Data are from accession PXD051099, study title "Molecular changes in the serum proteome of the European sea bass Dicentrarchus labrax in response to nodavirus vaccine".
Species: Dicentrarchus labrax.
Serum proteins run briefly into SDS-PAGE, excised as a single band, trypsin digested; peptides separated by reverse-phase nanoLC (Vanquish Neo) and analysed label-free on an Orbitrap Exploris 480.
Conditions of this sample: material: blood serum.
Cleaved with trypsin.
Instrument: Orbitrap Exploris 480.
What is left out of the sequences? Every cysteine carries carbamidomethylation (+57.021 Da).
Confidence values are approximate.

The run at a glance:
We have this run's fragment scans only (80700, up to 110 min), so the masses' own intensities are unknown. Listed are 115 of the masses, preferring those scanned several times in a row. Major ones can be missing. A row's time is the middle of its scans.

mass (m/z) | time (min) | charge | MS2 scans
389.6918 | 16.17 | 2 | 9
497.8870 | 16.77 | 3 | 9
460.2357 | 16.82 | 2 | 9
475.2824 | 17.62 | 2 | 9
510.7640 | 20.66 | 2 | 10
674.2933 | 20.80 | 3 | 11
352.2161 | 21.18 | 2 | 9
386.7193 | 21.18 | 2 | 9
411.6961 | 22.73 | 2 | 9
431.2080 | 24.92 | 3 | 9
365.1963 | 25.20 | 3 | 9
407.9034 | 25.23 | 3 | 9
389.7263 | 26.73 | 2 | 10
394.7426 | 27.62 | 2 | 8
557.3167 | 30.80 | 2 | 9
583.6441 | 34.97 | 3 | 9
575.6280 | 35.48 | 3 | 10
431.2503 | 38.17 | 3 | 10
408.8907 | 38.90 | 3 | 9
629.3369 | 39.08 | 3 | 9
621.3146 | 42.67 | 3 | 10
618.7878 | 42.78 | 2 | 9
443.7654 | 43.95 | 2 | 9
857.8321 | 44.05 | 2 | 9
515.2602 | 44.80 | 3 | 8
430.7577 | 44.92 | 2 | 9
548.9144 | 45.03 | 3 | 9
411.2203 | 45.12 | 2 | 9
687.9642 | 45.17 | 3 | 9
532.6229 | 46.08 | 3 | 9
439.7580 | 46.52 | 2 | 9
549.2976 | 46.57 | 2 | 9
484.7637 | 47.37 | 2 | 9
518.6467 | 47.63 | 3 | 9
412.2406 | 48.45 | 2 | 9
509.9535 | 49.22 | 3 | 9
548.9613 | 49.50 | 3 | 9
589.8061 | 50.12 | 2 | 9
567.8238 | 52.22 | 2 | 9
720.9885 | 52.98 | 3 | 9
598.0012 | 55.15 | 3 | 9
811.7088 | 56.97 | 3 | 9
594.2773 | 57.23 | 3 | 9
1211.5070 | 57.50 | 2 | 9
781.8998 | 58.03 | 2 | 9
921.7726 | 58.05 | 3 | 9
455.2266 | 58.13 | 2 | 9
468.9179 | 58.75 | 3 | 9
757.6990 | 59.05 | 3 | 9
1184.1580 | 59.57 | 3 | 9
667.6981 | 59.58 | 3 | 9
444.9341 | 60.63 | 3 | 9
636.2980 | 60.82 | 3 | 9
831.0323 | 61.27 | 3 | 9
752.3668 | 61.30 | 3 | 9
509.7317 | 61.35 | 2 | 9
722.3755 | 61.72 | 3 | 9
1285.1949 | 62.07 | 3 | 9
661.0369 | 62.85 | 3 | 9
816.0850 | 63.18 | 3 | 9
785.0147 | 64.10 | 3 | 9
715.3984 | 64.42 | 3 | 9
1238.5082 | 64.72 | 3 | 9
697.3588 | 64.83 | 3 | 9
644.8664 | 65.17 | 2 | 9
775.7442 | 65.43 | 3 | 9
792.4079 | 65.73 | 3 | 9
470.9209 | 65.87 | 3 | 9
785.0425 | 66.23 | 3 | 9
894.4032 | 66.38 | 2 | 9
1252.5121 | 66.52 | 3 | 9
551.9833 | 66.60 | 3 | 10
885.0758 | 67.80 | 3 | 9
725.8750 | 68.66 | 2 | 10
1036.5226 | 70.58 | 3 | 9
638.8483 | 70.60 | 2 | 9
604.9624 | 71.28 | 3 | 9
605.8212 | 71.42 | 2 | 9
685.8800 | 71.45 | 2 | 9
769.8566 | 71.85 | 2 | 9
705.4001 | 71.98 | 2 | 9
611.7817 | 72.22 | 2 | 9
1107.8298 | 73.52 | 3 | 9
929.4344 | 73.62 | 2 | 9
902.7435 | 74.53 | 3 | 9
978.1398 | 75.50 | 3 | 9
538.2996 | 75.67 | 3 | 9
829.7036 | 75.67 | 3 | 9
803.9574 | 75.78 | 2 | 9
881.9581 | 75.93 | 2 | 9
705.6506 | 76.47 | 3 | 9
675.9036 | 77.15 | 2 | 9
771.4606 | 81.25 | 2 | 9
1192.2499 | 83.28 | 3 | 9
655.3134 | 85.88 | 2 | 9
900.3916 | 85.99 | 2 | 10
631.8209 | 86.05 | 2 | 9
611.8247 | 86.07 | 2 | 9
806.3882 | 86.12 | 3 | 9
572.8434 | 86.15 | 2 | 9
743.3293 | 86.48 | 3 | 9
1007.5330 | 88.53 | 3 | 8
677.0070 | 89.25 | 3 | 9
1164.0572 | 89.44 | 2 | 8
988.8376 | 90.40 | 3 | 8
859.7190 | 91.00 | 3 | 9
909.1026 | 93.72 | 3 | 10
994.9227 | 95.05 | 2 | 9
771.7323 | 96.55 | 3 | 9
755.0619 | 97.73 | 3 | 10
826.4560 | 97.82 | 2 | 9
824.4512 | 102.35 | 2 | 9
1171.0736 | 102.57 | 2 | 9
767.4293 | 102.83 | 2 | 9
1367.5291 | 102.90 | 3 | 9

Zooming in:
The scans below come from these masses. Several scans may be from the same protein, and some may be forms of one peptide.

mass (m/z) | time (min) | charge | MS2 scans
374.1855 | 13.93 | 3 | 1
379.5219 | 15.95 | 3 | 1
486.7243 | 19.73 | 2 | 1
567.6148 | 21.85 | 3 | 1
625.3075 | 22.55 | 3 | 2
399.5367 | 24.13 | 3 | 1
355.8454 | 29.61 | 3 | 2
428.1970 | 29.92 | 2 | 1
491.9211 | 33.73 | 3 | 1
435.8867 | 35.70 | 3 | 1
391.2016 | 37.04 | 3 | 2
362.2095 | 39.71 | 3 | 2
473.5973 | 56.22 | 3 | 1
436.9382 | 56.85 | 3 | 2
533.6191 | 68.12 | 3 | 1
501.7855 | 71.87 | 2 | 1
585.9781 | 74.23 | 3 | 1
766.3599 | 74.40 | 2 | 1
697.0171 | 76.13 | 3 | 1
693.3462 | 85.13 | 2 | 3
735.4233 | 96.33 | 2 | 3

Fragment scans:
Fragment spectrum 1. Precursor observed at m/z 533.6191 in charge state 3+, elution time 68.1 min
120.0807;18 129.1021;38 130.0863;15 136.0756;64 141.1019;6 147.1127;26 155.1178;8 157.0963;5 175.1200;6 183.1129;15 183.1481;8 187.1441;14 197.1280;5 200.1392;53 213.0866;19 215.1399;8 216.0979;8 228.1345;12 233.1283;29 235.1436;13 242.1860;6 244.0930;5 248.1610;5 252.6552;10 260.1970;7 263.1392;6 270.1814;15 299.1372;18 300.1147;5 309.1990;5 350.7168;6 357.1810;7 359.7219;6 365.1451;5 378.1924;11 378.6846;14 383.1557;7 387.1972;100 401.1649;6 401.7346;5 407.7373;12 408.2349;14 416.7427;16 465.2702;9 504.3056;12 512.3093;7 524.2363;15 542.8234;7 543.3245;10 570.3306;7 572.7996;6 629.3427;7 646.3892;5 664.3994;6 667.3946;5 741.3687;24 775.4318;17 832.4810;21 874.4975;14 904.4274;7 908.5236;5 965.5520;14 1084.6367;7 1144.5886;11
Top candidate: NLNLDETTKYFLK - 99%
Fragment assignments:
* 147.1127 = y1
* 260.1970 = y2
* 570.3306 = y4
* 1144.5886 = y9
* 572.7996 = y9++
* 629.3427 = y10++
* 228.1345 = b2
* 129.1021 = y1-H2O
* 130.0863 = y1-NH3
* 242.1860 = y2-H2O
* 200.1392 = a2
* 120.0807 = F immonium
* 136.0756 = Y immonium

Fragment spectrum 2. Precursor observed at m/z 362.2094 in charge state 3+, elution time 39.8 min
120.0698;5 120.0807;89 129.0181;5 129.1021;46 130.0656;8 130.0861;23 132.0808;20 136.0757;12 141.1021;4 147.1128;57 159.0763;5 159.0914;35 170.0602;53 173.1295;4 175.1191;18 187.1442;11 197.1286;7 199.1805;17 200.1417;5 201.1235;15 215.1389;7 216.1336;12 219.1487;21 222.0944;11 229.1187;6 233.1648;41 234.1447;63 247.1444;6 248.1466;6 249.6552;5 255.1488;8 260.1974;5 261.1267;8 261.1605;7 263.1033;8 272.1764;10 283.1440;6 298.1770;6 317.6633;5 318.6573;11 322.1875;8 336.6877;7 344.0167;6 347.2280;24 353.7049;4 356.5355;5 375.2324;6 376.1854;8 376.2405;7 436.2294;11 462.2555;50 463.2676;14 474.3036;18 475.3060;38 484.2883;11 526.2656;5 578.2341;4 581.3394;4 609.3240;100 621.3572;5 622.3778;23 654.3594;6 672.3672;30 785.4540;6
Top candidate: WLLSSHTIK - 99%
Fragment assignments:
* 147.1128 = y1
* 260.1974 = y2
* 249.6552 = y4++
* 672.3672 = y6
* 336.6877 = y6++
* 785.4540 = y7
* 129.1021 = y1-H2O
* 130.0861 = y1-NH3
* 654.3594 = y6-H2O
* 272.1764 = a2
* 356.5355 = p-NH3+++
* 159.0914 = W immonium

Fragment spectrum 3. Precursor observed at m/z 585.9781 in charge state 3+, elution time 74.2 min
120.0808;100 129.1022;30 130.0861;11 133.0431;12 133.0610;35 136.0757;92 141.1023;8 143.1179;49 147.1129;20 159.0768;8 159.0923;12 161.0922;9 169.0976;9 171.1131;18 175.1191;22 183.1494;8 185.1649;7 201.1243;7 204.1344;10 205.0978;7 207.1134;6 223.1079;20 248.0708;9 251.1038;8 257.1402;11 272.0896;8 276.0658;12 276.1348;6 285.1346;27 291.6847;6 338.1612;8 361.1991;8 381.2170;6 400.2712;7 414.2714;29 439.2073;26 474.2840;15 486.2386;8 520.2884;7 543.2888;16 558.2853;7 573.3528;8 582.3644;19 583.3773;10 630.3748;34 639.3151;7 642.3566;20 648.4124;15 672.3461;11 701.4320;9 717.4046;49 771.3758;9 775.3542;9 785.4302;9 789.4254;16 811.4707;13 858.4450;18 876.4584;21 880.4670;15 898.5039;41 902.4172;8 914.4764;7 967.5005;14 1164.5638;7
Top candidate: LTRGDVFSYSGVLWR - 99%
Fragment assignments:
* 175.1191 = y1
* 361.1991 = y2
* 474.2840 = y3
* 573.3528 = y4
* 630.3748 = y5
* 717.4046 = y6
* 880.4670 = y7
* 967.5005 = y8
* 543.2888 = b5
* 642.3566 = b6
* 789.4254 = b7
* 876.4584 = b8
* 858.4450 = b8-H2O
* 223.1079 = int SY-CO
* 251.1038 = int SY
* 120.0808 = F immonium
* 136.0757 = Y immonium
* 159.0923 = W immonium

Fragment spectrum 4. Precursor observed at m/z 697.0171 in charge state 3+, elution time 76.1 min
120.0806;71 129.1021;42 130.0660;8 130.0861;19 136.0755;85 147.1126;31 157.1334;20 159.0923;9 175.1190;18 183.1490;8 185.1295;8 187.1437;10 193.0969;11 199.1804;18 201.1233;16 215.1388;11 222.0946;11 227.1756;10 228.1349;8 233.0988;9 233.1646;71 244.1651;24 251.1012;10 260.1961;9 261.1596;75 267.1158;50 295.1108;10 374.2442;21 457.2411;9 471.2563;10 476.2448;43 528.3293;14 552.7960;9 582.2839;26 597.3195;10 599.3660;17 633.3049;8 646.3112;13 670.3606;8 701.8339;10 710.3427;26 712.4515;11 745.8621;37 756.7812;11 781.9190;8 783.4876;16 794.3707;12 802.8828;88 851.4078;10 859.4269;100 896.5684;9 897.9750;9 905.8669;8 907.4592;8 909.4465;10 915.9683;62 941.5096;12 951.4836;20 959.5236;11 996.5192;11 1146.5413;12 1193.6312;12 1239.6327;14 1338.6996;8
Top candidate: MYTNQLVGWHLINMGSPK - 90%
Fragment assignments:
* 147.1126 = y1
* 244.1651 = y2
* 633.3049 = y6
* 996.5192 = y9
* 1239.6327 = y11
* 1338.6996 = y12
* 897.9750 = y16++
* 295.1108 = b2
* 851.4078 = b14++
* 129.1021 = y1-H2O
* 130.0861 = y1-NH3
* 781.9190 = y14-NH3++
* 267.1158 = a2
* 457.2411 = int TNQL
* 136.0755 = Y immonium
* 159.0923 = W immonium
Likely interfering peptide: RPYTVAIASYALALAGKAPR [z=3] - y1 175.1190, y6 599.3660, y8 783.4876, y9 896.5684, b9 959.5236, b11 1193.6312

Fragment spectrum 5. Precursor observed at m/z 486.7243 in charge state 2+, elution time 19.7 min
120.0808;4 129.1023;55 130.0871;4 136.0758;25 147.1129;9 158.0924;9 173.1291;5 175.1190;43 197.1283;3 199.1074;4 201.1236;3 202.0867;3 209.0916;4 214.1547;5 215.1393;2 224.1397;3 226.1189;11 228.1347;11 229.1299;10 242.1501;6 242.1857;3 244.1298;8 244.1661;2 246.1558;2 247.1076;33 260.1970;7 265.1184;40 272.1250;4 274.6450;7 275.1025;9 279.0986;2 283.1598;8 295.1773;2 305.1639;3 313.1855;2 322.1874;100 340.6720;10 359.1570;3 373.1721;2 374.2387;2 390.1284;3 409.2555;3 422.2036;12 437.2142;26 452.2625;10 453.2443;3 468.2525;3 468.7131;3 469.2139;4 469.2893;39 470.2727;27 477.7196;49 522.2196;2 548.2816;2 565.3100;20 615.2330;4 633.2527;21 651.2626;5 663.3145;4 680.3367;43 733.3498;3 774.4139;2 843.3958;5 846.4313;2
Top candidate: EYDKDFR - 99%
Fragment assignments:
* 175.1190 = y1
* 322.1874 = y2
* 437.2142 = y3
* 565.3100 = y4
* 283.1598 = y4++
* 680.3367 = y5
* 340.6720 = y5++
* 843.3958 = y6
* 422.2036 = y6++
* 651.2626 = b5
* 158.0924 = y1-NH3
* 305.1639 = y2-NH3
* 548.2816 = y4-NH3
* 274.6450 = y4-NH3++
* 663.3145 = y5-NH3
* 275.1025 = b2-H2O
* 390.1284 = b3-H2O
* 633.2527 = b5-H2O
* 265.1184 = a2
* 477.7196 = p-H2O++
* 244.1298 = int DK
* 279.0986 = int YD
* 359.1570 = int DKD
* 522.2196 = int YDKD
* 120.0808 = F immonium
* 136.0758 = Y immonium

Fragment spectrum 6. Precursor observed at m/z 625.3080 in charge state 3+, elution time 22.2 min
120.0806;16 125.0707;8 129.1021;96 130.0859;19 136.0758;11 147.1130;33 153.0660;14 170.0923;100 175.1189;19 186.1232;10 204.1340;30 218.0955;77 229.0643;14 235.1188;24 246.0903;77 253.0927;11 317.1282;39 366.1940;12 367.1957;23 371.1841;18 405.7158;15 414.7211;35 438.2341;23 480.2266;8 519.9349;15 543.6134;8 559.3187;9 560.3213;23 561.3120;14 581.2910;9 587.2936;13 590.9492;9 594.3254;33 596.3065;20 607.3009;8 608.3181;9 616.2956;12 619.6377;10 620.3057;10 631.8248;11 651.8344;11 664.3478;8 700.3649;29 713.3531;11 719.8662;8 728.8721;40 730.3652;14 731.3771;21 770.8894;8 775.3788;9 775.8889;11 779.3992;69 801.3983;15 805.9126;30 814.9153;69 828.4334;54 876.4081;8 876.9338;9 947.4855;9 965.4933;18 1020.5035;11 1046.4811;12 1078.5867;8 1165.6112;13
Top candidate: NMATGPHSIHPHGVAYGK - 99%
Fragment assignments:
* 147.1130 = y1
* 204.1340 = y2
* 367.1957 = y3
* 438.2341 = y4
* 594.3254 = y6
* 731.3771 = y7
* 366.1940 = y7++
* 828.4334 = y8
* 414.7211 = y8++
* 965.4933 = y9
* 1078.5867 = y10
* 1165.6112 = y11
* 651.8344 = y12++
* 700.3649 = y13++
* 728.8721 = y14++
* 779.3992 = y15++
* 519.9349 = y15+++
* 814.9153 = y16++
* 543.6134 = y16+++
* 587.2936 = y17+++
* 246.0903 = b2
* 317.1282 = b3
* 1046.4811 = b10
* 129.1021 = y1-H2O
* 130.0859 = y1-NH3
* 186.1232 = y2-H2O
* 719.8662 = y14-H2O++
* 770.8894 = y15-NH3++
* 805.9126 = y16-H2O++
* 229.0643 = b2-NH3
* 218.0955 = a2
* 619.6377 = p-NH3+++
* 235.1188 = int PH
* 136.0758 = Y immonium

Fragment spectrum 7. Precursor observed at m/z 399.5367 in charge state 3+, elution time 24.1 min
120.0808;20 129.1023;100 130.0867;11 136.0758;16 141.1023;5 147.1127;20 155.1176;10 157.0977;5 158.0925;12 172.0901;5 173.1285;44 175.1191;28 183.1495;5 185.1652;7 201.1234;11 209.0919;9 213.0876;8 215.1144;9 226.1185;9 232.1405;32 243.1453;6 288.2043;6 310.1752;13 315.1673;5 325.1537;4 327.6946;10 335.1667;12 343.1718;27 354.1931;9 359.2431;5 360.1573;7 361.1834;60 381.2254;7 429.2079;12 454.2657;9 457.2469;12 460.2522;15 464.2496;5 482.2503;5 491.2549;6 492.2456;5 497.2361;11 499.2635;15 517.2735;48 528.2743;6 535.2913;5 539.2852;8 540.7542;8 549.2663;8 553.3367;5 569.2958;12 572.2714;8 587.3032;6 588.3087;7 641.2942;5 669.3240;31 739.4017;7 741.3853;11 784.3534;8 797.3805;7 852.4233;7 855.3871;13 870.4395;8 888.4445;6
Top candidate: VNKADPDFYK - 99%
Fragment assignments:
* 147.1127 = y1
* 310.1752 = y2
* 457.2469 = y3
* 572.2714 = y4
* 669.3240 = y5
* 335.1667 = y5++
* 784.3534 = y6
* 855.3871 = y7
* 492.2456 = y8++
* 549.2663 = y9++
* 528.2743 = b5
* 129.1023 = y1-H2O
* 130.0867 = y1-NH3
* 540.7542 = y9-NH3++
* 315.1673 = int KAD
* 360.1573 = int PDF
* 429.2079 = int NKAD
* 120.0808 = F immonium
* 136.0758 = Y immonium

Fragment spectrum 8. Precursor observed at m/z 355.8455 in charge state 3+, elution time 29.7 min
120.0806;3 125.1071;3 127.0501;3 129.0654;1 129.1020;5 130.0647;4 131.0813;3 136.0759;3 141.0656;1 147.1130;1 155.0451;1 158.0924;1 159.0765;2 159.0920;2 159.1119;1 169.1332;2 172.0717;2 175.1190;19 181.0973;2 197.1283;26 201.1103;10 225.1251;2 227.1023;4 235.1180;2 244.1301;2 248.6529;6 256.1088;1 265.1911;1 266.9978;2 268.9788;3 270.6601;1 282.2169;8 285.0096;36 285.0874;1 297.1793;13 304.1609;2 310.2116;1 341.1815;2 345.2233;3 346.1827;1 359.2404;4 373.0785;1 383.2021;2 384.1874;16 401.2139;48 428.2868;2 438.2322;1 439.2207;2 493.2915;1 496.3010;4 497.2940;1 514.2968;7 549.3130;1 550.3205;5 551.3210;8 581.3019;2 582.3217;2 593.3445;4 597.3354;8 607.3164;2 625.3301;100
Top candidate: GNWDPHLAR - 90%
Fragment assignments:
* 175.1190 = y1
* 359.2404 = y3
* 496.3010 = y4
* 248.6529 = y4++
* 297.1793 = y5++
* 172.0717 = b2
* 158.0924 = y1-NH3
* 346.1827 = y6-NH3++
* 439.2207 = y7-NH3++
* 155.0451 = b2-NH3
* 159.0920 = W immonium

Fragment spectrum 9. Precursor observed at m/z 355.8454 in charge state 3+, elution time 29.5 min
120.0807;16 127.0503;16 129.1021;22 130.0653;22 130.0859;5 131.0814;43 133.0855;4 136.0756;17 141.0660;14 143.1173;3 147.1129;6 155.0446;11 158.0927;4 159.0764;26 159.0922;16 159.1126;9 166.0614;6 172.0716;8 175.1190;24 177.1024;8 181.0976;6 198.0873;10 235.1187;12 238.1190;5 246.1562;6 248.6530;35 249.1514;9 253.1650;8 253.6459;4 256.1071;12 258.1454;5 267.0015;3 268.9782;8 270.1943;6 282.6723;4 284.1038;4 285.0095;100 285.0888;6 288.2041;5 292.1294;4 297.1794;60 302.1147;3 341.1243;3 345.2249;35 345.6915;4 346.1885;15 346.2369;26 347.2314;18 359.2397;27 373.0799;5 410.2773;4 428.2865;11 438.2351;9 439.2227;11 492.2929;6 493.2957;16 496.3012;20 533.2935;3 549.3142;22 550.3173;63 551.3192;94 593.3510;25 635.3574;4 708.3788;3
The same precursor as scan 8 and at about the same time. The peaks in common include that scan's b2, y1, y3, y4, y4++ and y5++.
Top candidate: GNWDPHLAR - 99%
Fragment assignments:
* 175.1190 = y1
* 246.1562 = y2
* 359.2397 = y3
* 496.3012 = y4
* 248.6530 = y4++
* 593.3510 = y5
* 297.1794 = y5++
* 708.3788 = y6
* 172.0716 = b2
* 158.0927 = y1-NH3
* 345.6915 = y6-H2O++
* 439.2227 = y7-NH3++
* 155.0446 = b2-NH3
* 341.1243 = b3-NH3
* 159.0922 = W immonium

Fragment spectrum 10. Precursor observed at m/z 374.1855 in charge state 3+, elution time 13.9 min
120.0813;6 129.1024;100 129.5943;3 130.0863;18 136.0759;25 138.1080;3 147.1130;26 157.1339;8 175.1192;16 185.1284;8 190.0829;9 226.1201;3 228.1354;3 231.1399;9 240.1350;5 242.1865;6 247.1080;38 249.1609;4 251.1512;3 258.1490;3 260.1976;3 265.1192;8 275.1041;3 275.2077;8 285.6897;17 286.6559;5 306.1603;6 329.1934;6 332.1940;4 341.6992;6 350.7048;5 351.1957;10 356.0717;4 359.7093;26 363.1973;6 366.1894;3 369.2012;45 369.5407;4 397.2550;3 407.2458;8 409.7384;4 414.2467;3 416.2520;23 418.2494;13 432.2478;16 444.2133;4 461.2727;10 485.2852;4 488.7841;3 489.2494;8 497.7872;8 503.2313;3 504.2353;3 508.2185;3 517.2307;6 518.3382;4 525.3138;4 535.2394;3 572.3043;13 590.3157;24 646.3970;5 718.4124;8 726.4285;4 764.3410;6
Top candidate: LDKSQQDMR - 90%
Fragment assignments:
* 175.1192 = y1
* 306.1603 = y2
* 764.3410 = y6
* 504.2353 = y8++
* 572.3043 = b5
* 286.6559 = b5++
Likely interfering peptide: RKEALQHIK [z=3] - y1 147.1130, y2 260.1976, y3 397.2550, b3 414.2467, b4 485.2852, y4 525.3138, b6 726.4285

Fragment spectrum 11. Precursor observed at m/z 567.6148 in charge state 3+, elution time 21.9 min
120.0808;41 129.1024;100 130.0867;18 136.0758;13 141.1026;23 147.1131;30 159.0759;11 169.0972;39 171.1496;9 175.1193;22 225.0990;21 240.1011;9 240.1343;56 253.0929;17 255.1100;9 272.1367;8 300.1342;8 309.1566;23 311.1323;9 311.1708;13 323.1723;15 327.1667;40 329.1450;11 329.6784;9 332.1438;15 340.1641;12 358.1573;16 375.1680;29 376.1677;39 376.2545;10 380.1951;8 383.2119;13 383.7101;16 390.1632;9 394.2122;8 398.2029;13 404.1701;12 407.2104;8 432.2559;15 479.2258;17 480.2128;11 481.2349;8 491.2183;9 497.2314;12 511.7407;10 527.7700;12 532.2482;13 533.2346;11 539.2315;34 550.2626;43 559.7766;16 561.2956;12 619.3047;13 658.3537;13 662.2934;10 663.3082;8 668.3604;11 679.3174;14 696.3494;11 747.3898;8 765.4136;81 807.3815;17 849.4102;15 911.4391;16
Top candidate: KMFTGNQEPYETKK - 99%
Fragment assignments:
* 147.1131 = y1
* 376.2545 = y3
* 668.3604 = y5
* 765.4136 = y6
* 383.2119 = y6++
* 481.2349 = y12+++
* 407.2104 = b3
* 679.3174 = b6
* 340.1641 = b6++
* 807.3815 = b7
* 129.1024 = y1-H2O
* 130.0867 = y1-NH3
* 559.7766 = y9-H2O++
* 662.2934 = b6-NH3
* 390.1632 = int EPY
* 619.3047 = int PYETK
* 120.0808 = F immonium
* 136.0758 = Y immonium

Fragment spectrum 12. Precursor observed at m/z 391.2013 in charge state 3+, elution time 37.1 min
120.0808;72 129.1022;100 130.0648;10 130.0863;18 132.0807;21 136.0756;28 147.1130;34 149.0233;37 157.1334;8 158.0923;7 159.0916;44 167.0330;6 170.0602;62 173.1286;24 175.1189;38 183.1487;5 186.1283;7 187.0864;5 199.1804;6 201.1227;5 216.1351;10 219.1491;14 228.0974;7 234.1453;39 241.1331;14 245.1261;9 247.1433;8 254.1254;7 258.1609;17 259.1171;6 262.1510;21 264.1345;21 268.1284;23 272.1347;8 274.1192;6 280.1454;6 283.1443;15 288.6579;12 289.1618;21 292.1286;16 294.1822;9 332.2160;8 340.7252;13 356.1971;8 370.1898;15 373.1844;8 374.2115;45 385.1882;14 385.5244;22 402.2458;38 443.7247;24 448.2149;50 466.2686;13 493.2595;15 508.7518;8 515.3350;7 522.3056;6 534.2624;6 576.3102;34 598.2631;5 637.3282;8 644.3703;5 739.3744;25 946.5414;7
Top candidate: WVFYKGESR - 99%
Fragment assignments:
* 175.1189 = y1
* 262.1510 = y2
* 448.2149 = y4
* 576.3102 = y5
* 288.6579 = y5++
* 739.3744 = y6
* 370.1898 = y6++
* 443.7247 = y7++
* 493.2595 = y8++
* 158.0923 = y1-NH3
* 245.1261 = y2-NH3
* 373.1844 = y3-H2O
* 280.1454 = y5-NH3++
* 258.1609 = a2
* 385.5244 = p-NH3+++
* 120.0808 = F immonium
* 136.0756 = Y immonium
* 159.0916 = W immonium

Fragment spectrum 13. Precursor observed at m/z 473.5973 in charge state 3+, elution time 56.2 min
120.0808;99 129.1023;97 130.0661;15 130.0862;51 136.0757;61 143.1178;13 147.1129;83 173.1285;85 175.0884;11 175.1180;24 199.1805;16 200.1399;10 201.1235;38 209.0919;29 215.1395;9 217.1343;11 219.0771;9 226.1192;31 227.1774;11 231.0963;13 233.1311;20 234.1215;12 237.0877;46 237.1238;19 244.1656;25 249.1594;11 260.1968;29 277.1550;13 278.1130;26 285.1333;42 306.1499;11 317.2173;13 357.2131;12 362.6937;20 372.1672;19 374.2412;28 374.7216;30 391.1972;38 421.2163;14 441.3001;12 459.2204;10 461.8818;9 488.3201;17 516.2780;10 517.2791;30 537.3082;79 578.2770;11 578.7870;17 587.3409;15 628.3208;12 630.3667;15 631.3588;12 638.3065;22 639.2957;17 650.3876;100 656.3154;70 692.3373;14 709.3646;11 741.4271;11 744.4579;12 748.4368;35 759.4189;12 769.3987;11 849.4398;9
Top candidate: FHSINGIIYNLK - 99%
Fragment assignments:
* 147.1129 = y1
* 260.1968 = y2
* 374.2412 = y3
* 537.3082 = y4
* 650.3876 = y5
* 285.1333 = b2
* 372.1672 = b3
* 656.3154 = b6
* 769.3987 = b7
* 129.1023 = y1-H2O
* 130.0862 = y1-NH3
* 357.2131 = y3-NH3
* 234.1215 = b4-H2O++
* 638.3065 = b6-H2O
* 628.3208 = a6
* 173.1285 = int SI-CO
* 199.1805 = int II-CO
* 201.1235 = int SI
* 227.1774 = int II
* 249.1594 = int IY-CO
* 277.1550 = int IY
* 278.1130 = int YN
* 391.1972 = int IYN
* 120.0808 = F immonium
* 136.0757 = Y immonium

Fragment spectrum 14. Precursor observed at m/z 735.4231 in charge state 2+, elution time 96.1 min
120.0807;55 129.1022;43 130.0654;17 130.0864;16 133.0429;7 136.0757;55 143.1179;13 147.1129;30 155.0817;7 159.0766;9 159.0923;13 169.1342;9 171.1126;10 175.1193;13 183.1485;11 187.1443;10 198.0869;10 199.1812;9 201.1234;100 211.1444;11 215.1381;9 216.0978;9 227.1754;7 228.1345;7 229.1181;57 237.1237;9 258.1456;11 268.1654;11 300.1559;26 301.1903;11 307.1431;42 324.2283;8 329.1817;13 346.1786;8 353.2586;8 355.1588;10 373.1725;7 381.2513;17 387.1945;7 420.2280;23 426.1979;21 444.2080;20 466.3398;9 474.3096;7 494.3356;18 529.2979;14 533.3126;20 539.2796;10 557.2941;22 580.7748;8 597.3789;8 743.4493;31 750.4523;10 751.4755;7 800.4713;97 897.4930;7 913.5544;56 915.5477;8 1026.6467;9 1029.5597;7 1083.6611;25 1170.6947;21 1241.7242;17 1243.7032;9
Top candidate: DIASGLIGPILICK - 99%
Fragment assignments:
* 147.1129 = y1
* 307.1431 = y2
* 420.2280 = y3
* 533.3126 = y4
* 743.4493 = y6
* 800.4713 = y7
* 913.5544 = y8
* 1026.6467 = y9
* 1083.6611 = y10
* 1170.6947 = y11
* 1241.7242 = y12
* 229.1181 = b2
* 300.1559 = b3
* 444.2080 = b5
* 557.2941 = b6
* 129.1022 = y1-H2O
* 130.0864 = y1-NH3
* 426.1979 = b5-H2O
* 539.2796 = b6-H2O
* 201.1234 = a2
* 529.2979 = a6
* 143.1179 = int GL-CO
* 155.0817 = int GP
* 159.0766 = int AS
* 171.1126 = int GL
* 183.1485 = int PI-CO
* 198.0869 = int ASG-H2O
* 199.1812 = int LI-CO
* 211.1444 = int PI
* 216.0978 = int ASG
* 227.1754 = int LI
* 258.1456 = int SGL
* 268.1654 = int IGP
* 324.2283 = int PIL
* 329.1817 = int IASG
* 381.2513 = int LIGP
* 133.0429 = C(cam) immonium

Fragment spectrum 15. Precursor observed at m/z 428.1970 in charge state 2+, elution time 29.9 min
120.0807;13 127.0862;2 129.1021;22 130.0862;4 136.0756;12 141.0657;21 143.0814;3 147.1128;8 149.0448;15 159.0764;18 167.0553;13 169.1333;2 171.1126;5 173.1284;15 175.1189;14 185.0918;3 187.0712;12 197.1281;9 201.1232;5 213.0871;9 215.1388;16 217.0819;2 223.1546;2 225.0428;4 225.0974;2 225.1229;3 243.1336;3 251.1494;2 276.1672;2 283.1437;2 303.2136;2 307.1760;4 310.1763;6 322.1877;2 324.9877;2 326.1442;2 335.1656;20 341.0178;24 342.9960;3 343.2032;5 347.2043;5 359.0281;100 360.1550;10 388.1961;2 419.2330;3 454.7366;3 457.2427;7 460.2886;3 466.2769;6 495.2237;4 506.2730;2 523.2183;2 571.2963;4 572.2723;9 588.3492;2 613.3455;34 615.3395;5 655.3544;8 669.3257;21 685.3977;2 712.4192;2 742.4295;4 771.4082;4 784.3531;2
Compared with scan 7, the neutral mass is about 341.21 Da lighter. Shared peaks include that scan's y1, y2, y3, y4, y5, y5++ and y6. Shifted by that mass: that scan's b5 to 187.0712 (b2 here).
Top candidate: ADPDFYK - 99%
Fragment assignments:
* 147.1128 = y1
* 310.1763 = y2
* 457.2427 = y3
* 572.2723 = y4
* 669.3257 = y5
* 335.1656 = y5++
* 784.3531 = y6
* 187.0712 = b2
* 129.1021 = y1-H2O
* 130.0862 = y1-NH3
* 159.0764 = a2
* 360.1550 = int PDF
* 523.2183 = int PDFY
* 120.0807 = F immonium
* 136.0756 = Y immonium

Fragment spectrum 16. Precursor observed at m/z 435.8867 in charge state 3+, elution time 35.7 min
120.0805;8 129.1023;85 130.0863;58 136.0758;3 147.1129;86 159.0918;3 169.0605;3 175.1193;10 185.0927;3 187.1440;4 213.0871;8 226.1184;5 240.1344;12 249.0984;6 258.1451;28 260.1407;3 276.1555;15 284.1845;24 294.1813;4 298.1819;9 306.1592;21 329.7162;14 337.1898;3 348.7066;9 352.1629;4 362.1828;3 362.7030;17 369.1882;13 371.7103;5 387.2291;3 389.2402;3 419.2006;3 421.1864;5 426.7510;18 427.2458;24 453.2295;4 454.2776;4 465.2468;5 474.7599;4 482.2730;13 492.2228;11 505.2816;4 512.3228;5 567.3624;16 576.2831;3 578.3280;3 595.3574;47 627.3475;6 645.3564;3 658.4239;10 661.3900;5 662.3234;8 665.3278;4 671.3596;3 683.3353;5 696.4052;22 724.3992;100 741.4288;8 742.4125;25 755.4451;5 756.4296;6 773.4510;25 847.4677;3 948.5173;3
Top candidate: EGTLDKGLADMR - 90%
Fragment assignments:
* 175.1193 = y1
* 306.1592 = y2
* 421.1864 = y3
* 492.2228 = y4
* 662.3234 = y6
* 453.2295 = y8++
* 169.0605 = b2-H2O
* 683.3353 = b7-H2O

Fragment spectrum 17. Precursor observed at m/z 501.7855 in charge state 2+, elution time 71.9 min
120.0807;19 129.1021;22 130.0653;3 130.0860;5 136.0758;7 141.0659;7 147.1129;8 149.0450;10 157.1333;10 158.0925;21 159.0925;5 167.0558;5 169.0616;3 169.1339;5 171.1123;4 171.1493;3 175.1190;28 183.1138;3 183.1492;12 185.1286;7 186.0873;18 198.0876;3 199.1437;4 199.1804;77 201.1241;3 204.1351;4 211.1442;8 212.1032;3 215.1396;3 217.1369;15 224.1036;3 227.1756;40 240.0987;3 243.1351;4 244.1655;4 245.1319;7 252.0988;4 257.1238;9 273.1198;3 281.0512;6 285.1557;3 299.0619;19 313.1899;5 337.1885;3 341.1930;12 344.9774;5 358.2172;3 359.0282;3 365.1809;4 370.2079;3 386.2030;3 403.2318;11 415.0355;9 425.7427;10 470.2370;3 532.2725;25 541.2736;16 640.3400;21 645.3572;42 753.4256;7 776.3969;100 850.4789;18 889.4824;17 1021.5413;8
Top candidate: LLMLELDR - 99%
Fragment assignments:
* 175.1190 = y1
* 403.2318 = y3
* 532.2725 = y4
* 645.3572 = y5
* 776.3969 = y6
* 889.4824 = y7
* 227.1756 = b2
* 358.2172 = b3
* 158.0925 = y1-NH3
* 273.1198 = y2-NH3
* 386.2030 = y3-NH3
* 199.1804 = a2
* 215.1396 = int LE-CO
* 217.1369 = int LM-CO
* 243.1351 = int LE
* 245.1319 = int LM

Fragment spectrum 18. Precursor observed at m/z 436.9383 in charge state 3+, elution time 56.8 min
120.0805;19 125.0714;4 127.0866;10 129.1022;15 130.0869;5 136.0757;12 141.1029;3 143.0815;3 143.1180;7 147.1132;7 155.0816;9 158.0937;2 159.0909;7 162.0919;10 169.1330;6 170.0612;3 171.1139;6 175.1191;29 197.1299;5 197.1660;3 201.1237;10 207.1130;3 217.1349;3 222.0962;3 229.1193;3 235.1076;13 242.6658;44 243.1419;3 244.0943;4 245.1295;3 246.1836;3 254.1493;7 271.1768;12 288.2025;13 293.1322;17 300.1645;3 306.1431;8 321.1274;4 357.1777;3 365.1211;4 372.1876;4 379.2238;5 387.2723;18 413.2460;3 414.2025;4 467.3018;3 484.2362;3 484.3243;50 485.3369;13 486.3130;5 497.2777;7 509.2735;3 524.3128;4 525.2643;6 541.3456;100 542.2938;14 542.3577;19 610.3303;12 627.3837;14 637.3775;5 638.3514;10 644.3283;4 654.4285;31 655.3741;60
Top candidate: KNELGILGPVIR - 99%
Fragment assignments:
* 175.1191 = y1
* 288.2025 = y2
* 387.2723 = y3
* 484.3243 = y4
* 242.6658 = y4++
* 541.3456 = y5
* 271.1768 = y5++
* 654.4285 = y6
* 243.1419 = b2
* 372.1876 = b3
* 542.2938 = b5
* 655.3741 = b6
* 413.2460 = b8++
* 158.0937 = y1-NH3
* 467.3018 = y4-NH3
* 525.2643 = b5-NH3
* 638.3514 = b6-NH3
* 627.3837 = a6
* 127.0866 = int GP-CO
* 143.1180 = int LG-CO
* 155.0816 = int GP
* 169.1330 = int PV-CO
* 171.1139 = int LG
* 197.1299 = int PV
* 244.0943 = int NE
* 254.1493 = int GPV
* 357.1777 = int NEL

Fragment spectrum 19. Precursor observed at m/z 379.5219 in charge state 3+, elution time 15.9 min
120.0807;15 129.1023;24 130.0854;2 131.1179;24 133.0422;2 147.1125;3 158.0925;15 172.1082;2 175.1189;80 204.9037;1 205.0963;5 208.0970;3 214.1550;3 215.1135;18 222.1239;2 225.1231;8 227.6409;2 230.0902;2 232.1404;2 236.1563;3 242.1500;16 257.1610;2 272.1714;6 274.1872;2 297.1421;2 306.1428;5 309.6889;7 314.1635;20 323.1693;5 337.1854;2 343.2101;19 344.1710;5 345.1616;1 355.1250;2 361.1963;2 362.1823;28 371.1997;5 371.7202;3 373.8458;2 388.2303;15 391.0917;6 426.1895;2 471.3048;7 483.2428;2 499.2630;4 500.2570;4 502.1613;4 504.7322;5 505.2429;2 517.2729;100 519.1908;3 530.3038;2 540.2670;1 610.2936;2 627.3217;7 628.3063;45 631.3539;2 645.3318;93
Top candidate: KCDDFKAPR - 99%
Fragment assignments:
* 175.1189 = y1
* 272.1714 = y2
* 343.2101 = y3
* 172.1082 = y3++
* 471.3048 = y4
* 236.1563 = y4++
* 309.6889 = y5++
* 504.7322 = y8++
* 519.1908 = b4
* 158.0925 = y1-NH3
* 227.6409 = y4-NH3++
* 502.1613 = b4-NH3
* 373.8458 = p-NH3+++
* 391.0917 = int CDD
* 120.0807 = F immonium
* 133.0422 = C(cam) immonium

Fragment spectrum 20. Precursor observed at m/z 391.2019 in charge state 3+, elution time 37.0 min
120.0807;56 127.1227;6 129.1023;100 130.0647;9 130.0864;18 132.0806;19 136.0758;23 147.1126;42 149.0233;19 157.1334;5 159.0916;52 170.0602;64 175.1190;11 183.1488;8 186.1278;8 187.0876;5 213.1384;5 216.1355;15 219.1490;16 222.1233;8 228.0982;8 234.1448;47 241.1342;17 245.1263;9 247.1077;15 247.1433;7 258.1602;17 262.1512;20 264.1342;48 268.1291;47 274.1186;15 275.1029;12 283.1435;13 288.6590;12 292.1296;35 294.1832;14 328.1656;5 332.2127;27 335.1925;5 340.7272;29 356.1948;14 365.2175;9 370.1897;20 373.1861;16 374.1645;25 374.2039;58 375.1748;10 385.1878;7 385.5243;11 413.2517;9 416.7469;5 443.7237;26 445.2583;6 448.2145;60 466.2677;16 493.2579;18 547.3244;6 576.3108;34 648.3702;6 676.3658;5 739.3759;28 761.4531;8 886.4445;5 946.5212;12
The same precursor as scan 12 and at about the same time. Recurring here: scan 12's y2, y4, y5, y5++, y6, y6++, y7++ and y8++.
Top candidate: WVFYKGESR - 99%
Fragment assignments:
* 175.1190 = y1
* 262.1512 = y2
* 448.2145 = y4
* 576.3108 = y5
* 288.6590 = y5++
* 739.3759 = y6
* 370.1897 = y6++
* 886.4445 = y7
* 443.7237 = y7++
* 493.2579 = y8++
* 245.1263 = y2-NH3
* 373.1861 = y3-H2O
* 374.1645 = y3-NH3
* 258.1602 = a2
* 385.5243 = p-NH3+++
* 120.0807 = F immonium
* 136.0758 = Y immonium
* 159.0916 = W immonium

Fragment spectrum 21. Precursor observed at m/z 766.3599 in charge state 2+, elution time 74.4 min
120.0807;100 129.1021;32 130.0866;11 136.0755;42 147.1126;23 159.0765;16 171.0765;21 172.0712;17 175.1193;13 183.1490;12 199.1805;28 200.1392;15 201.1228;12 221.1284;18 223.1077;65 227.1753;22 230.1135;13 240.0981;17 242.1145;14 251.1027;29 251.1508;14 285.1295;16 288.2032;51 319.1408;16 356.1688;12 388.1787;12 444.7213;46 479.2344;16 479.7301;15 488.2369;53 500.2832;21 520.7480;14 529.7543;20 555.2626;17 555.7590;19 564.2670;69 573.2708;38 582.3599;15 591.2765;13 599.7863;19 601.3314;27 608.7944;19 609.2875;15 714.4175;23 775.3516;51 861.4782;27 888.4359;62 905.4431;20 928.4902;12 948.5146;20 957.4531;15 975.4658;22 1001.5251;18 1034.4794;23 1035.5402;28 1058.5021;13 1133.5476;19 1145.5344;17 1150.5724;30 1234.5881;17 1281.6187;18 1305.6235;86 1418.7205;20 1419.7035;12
Top candidate: SYMDSSFITPDIR - 99%
Fragment assignments:
* 175.1193 = y1
* 288.2032 = y2
* 500.2832 = y4
* 601.3314 = y5
* 714.4175 = y6
* 861.4782 = y7
* 948.5146 = y8
* 1035.5402 = y9
* 1150.5724 = y10
* 1281.6187 = y11
* 251.1027 = b2
* 1133.5476 = y10-NH3
* 223.1077 = a2
* 120.0807 = F immonium
* 136.0755 = Y immonium

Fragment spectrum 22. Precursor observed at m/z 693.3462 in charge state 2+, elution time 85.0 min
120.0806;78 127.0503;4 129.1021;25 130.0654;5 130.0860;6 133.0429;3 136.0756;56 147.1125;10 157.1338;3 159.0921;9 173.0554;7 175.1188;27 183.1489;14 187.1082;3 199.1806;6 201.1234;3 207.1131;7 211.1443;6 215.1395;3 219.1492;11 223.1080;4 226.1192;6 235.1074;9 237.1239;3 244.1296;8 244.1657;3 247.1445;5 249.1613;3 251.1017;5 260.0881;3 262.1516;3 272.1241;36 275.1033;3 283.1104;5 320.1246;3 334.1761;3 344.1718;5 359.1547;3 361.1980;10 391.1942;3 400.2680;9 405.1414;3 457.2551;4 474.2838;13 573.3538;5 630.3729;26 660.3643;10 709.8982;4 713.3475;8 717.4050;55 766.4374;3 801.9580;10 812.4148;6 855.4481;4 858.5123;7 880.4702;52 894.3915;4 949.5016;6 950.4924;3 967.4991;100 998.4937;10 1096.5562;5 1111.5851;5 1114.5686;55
Compared with scan 3, the neutral mass is about 370.23 Da lighter. Shared peaks include scan 3's y1, y2, y3, y4, y5, y6, y7 and y8. Moved by the same mass: that scan's b5 to 173.0554 (b2 here), b6 to 272.1241 (b3 here).
Top candidate: GDVFSYSGVLWR - 99%
Fragment assignments:
* 175.1188 = y1
* 361.1980 = y2
* 474.2838 = y3
* 573.3538 = y4
* 630.3729 = y5
* 717.4050 = y6
* 880.4702 = y7
* 967.4991 = y8
* 1114.5686 = y9
* 173.0554 = b2
* 272.1241 = b3
* 344.1718 = y2-NH3
* 457.2551 = y3-NH3
* 1096.5562 = y9-H2O
* 894.3915 = b9-H2O
* 244.1296 = a3
* 207.1131 = int FS-CO
* 219.1492 = int VF-CO
* 223.1080 = int SY-CO
* 235.1074 = int FS
* 247.1445 = int VF
* 251.1017 = int SY
* 334.1761 = int VFS
* 120.0806 = F immonium
* 136.0756 = Y immonium
* 159.0921 = W immonium

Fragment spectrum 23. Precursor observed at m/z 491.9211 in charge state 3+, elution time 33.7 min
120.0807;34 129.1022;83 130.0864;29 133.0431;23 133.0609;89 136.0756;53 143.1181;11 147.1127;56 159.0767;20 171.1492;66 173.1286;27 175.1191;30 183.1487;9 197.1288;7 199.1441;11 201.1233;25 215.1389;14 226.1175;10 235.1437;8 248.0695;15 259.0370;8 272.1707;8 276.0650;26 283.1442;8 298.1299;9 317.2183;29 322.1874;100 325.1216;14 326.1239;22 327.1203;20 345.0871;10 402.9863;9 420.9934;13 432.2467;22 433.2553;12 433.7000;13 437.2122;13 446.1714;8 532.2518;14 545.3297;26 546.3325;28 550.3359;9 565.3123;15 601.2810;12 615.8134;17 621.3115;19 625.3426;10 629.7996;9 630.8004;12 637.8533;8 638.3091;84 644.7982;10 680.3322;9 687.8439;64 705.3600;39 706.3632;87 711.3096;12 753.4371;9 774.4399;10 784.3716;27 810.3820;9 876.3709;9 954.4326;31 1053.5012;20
Relative to scan 5, the neutral mass is about 501.31 Da heavier. Recurring here: that scan's y1, y2, y3, y4 and y5.
Top candidate: VVFREYDKDFR - 99%
Fragment assignments:
* 175.1191 = y1
* 322.1874 = y2
* 437.2122 = y3
* 565.3123 = y4
* 680.3322 = y5
* 638.3091 = y9++
* 687.8439 = y10++
* 199.1441 = b2
* 954.4326 = y7-H2O
* 629.7996 = y9-NH3++
* 171.1492 = a2
* 120.0807 = F immonium
* 136.0756 = Y immonium
Likely interfering peptide: DCCLDGIK [z=2] - y1 147.1127, b2 276.0650, y3 317.2183, y4 432.2467, y5 545.3297, y6 705.3600

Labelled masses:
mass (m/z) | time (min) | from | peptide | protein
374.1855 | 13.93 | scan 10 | LDKSQQDMR | ferroxidase (A0A8C4P120)
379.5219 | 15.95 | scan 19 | KCDDFKAPR | ferroxidase (A0A8C4P120)
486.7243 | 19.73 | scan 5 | EYDKDFR | ferroxidase (A0A8C4P120)
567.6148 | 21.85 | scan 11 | KMFTGNQEPYETKK | ferroxidase (A0A8C4P120)
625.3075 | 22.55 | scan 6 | NMATGPHSIHPHGVAYGK | ferroxidase (A0A8C4P120)
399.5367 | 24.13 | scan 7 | VNKADPDFYK | ferroxidase (A0A8C4P120)
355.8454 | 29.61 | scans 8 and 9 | GNWDPHLAR | ferroxidase (A0A8C4P120)
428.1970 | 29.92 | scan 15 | ADPDFYK | ferroxidase (A0A8C4P120)
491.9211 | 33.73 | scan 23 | VVFREYDKDFR | ferroxidase (A0A8C4P120)
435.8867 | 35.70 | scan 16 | EGTLDKGLADMR | ferroxidase (A0A8C4P120)
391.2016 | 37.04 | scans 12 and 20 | WVFYKGESR | ferroxidase (A0A8C4P120)
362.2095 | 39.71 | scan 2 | WLLSSHTIK | ferroxidase (A0A8C4P120)
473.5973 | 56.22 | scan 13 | FHSINGIIYNLK | ferroxidase (A0A8C4P120)
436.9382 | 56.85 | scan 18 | KNELGILGPVIR | ferroxidase (A0A8C4P120)
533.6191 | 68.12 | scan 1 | NLNLDETTKYFLK | ferroxidase (A0A8C4P120)
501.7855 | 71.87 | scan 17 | LLMLELDR | ferroxidase (A0A8C4P120)
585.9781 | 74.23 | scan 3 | LTRGDVFSYSGVLWR | ferroxidase (A0A8C4P120)
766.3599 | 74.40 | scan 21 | SYMDSSFITPDIR | ferroxidase (A0A8C4P120)
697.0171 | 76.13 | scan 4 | MYTNQLVGWHLINMGSPK | ferroxidase (A0A8C4P120)
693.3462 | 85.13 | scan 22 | GDVFSYSGVLWR | ferroxidase (A0A8C4P120)
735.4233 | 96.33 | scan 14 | DIASGLIGPILICK | ferroxidase (A0A8C4P120)

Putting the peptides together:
- Scans 1, 2, 3, 4, 5, 6, 7, 8, 9, 10, 11, 12, 13, 14, 15, 16, 17, 18, 19, 20, 21, 22 and 23: 21 peptides of ferroxidase (f5, A0A8C4P120). These scans cover residues 62-72, 102-119, 310-318, 332-340, 418-429, 515-528, 573-582, 947-969, 1330-1342, 1370-1378, 1389-1401, 1520-1531, 1574-1585, 1589-1606, 1699-1707, 1767-1775 and 1779-1792 of its 1987 residues.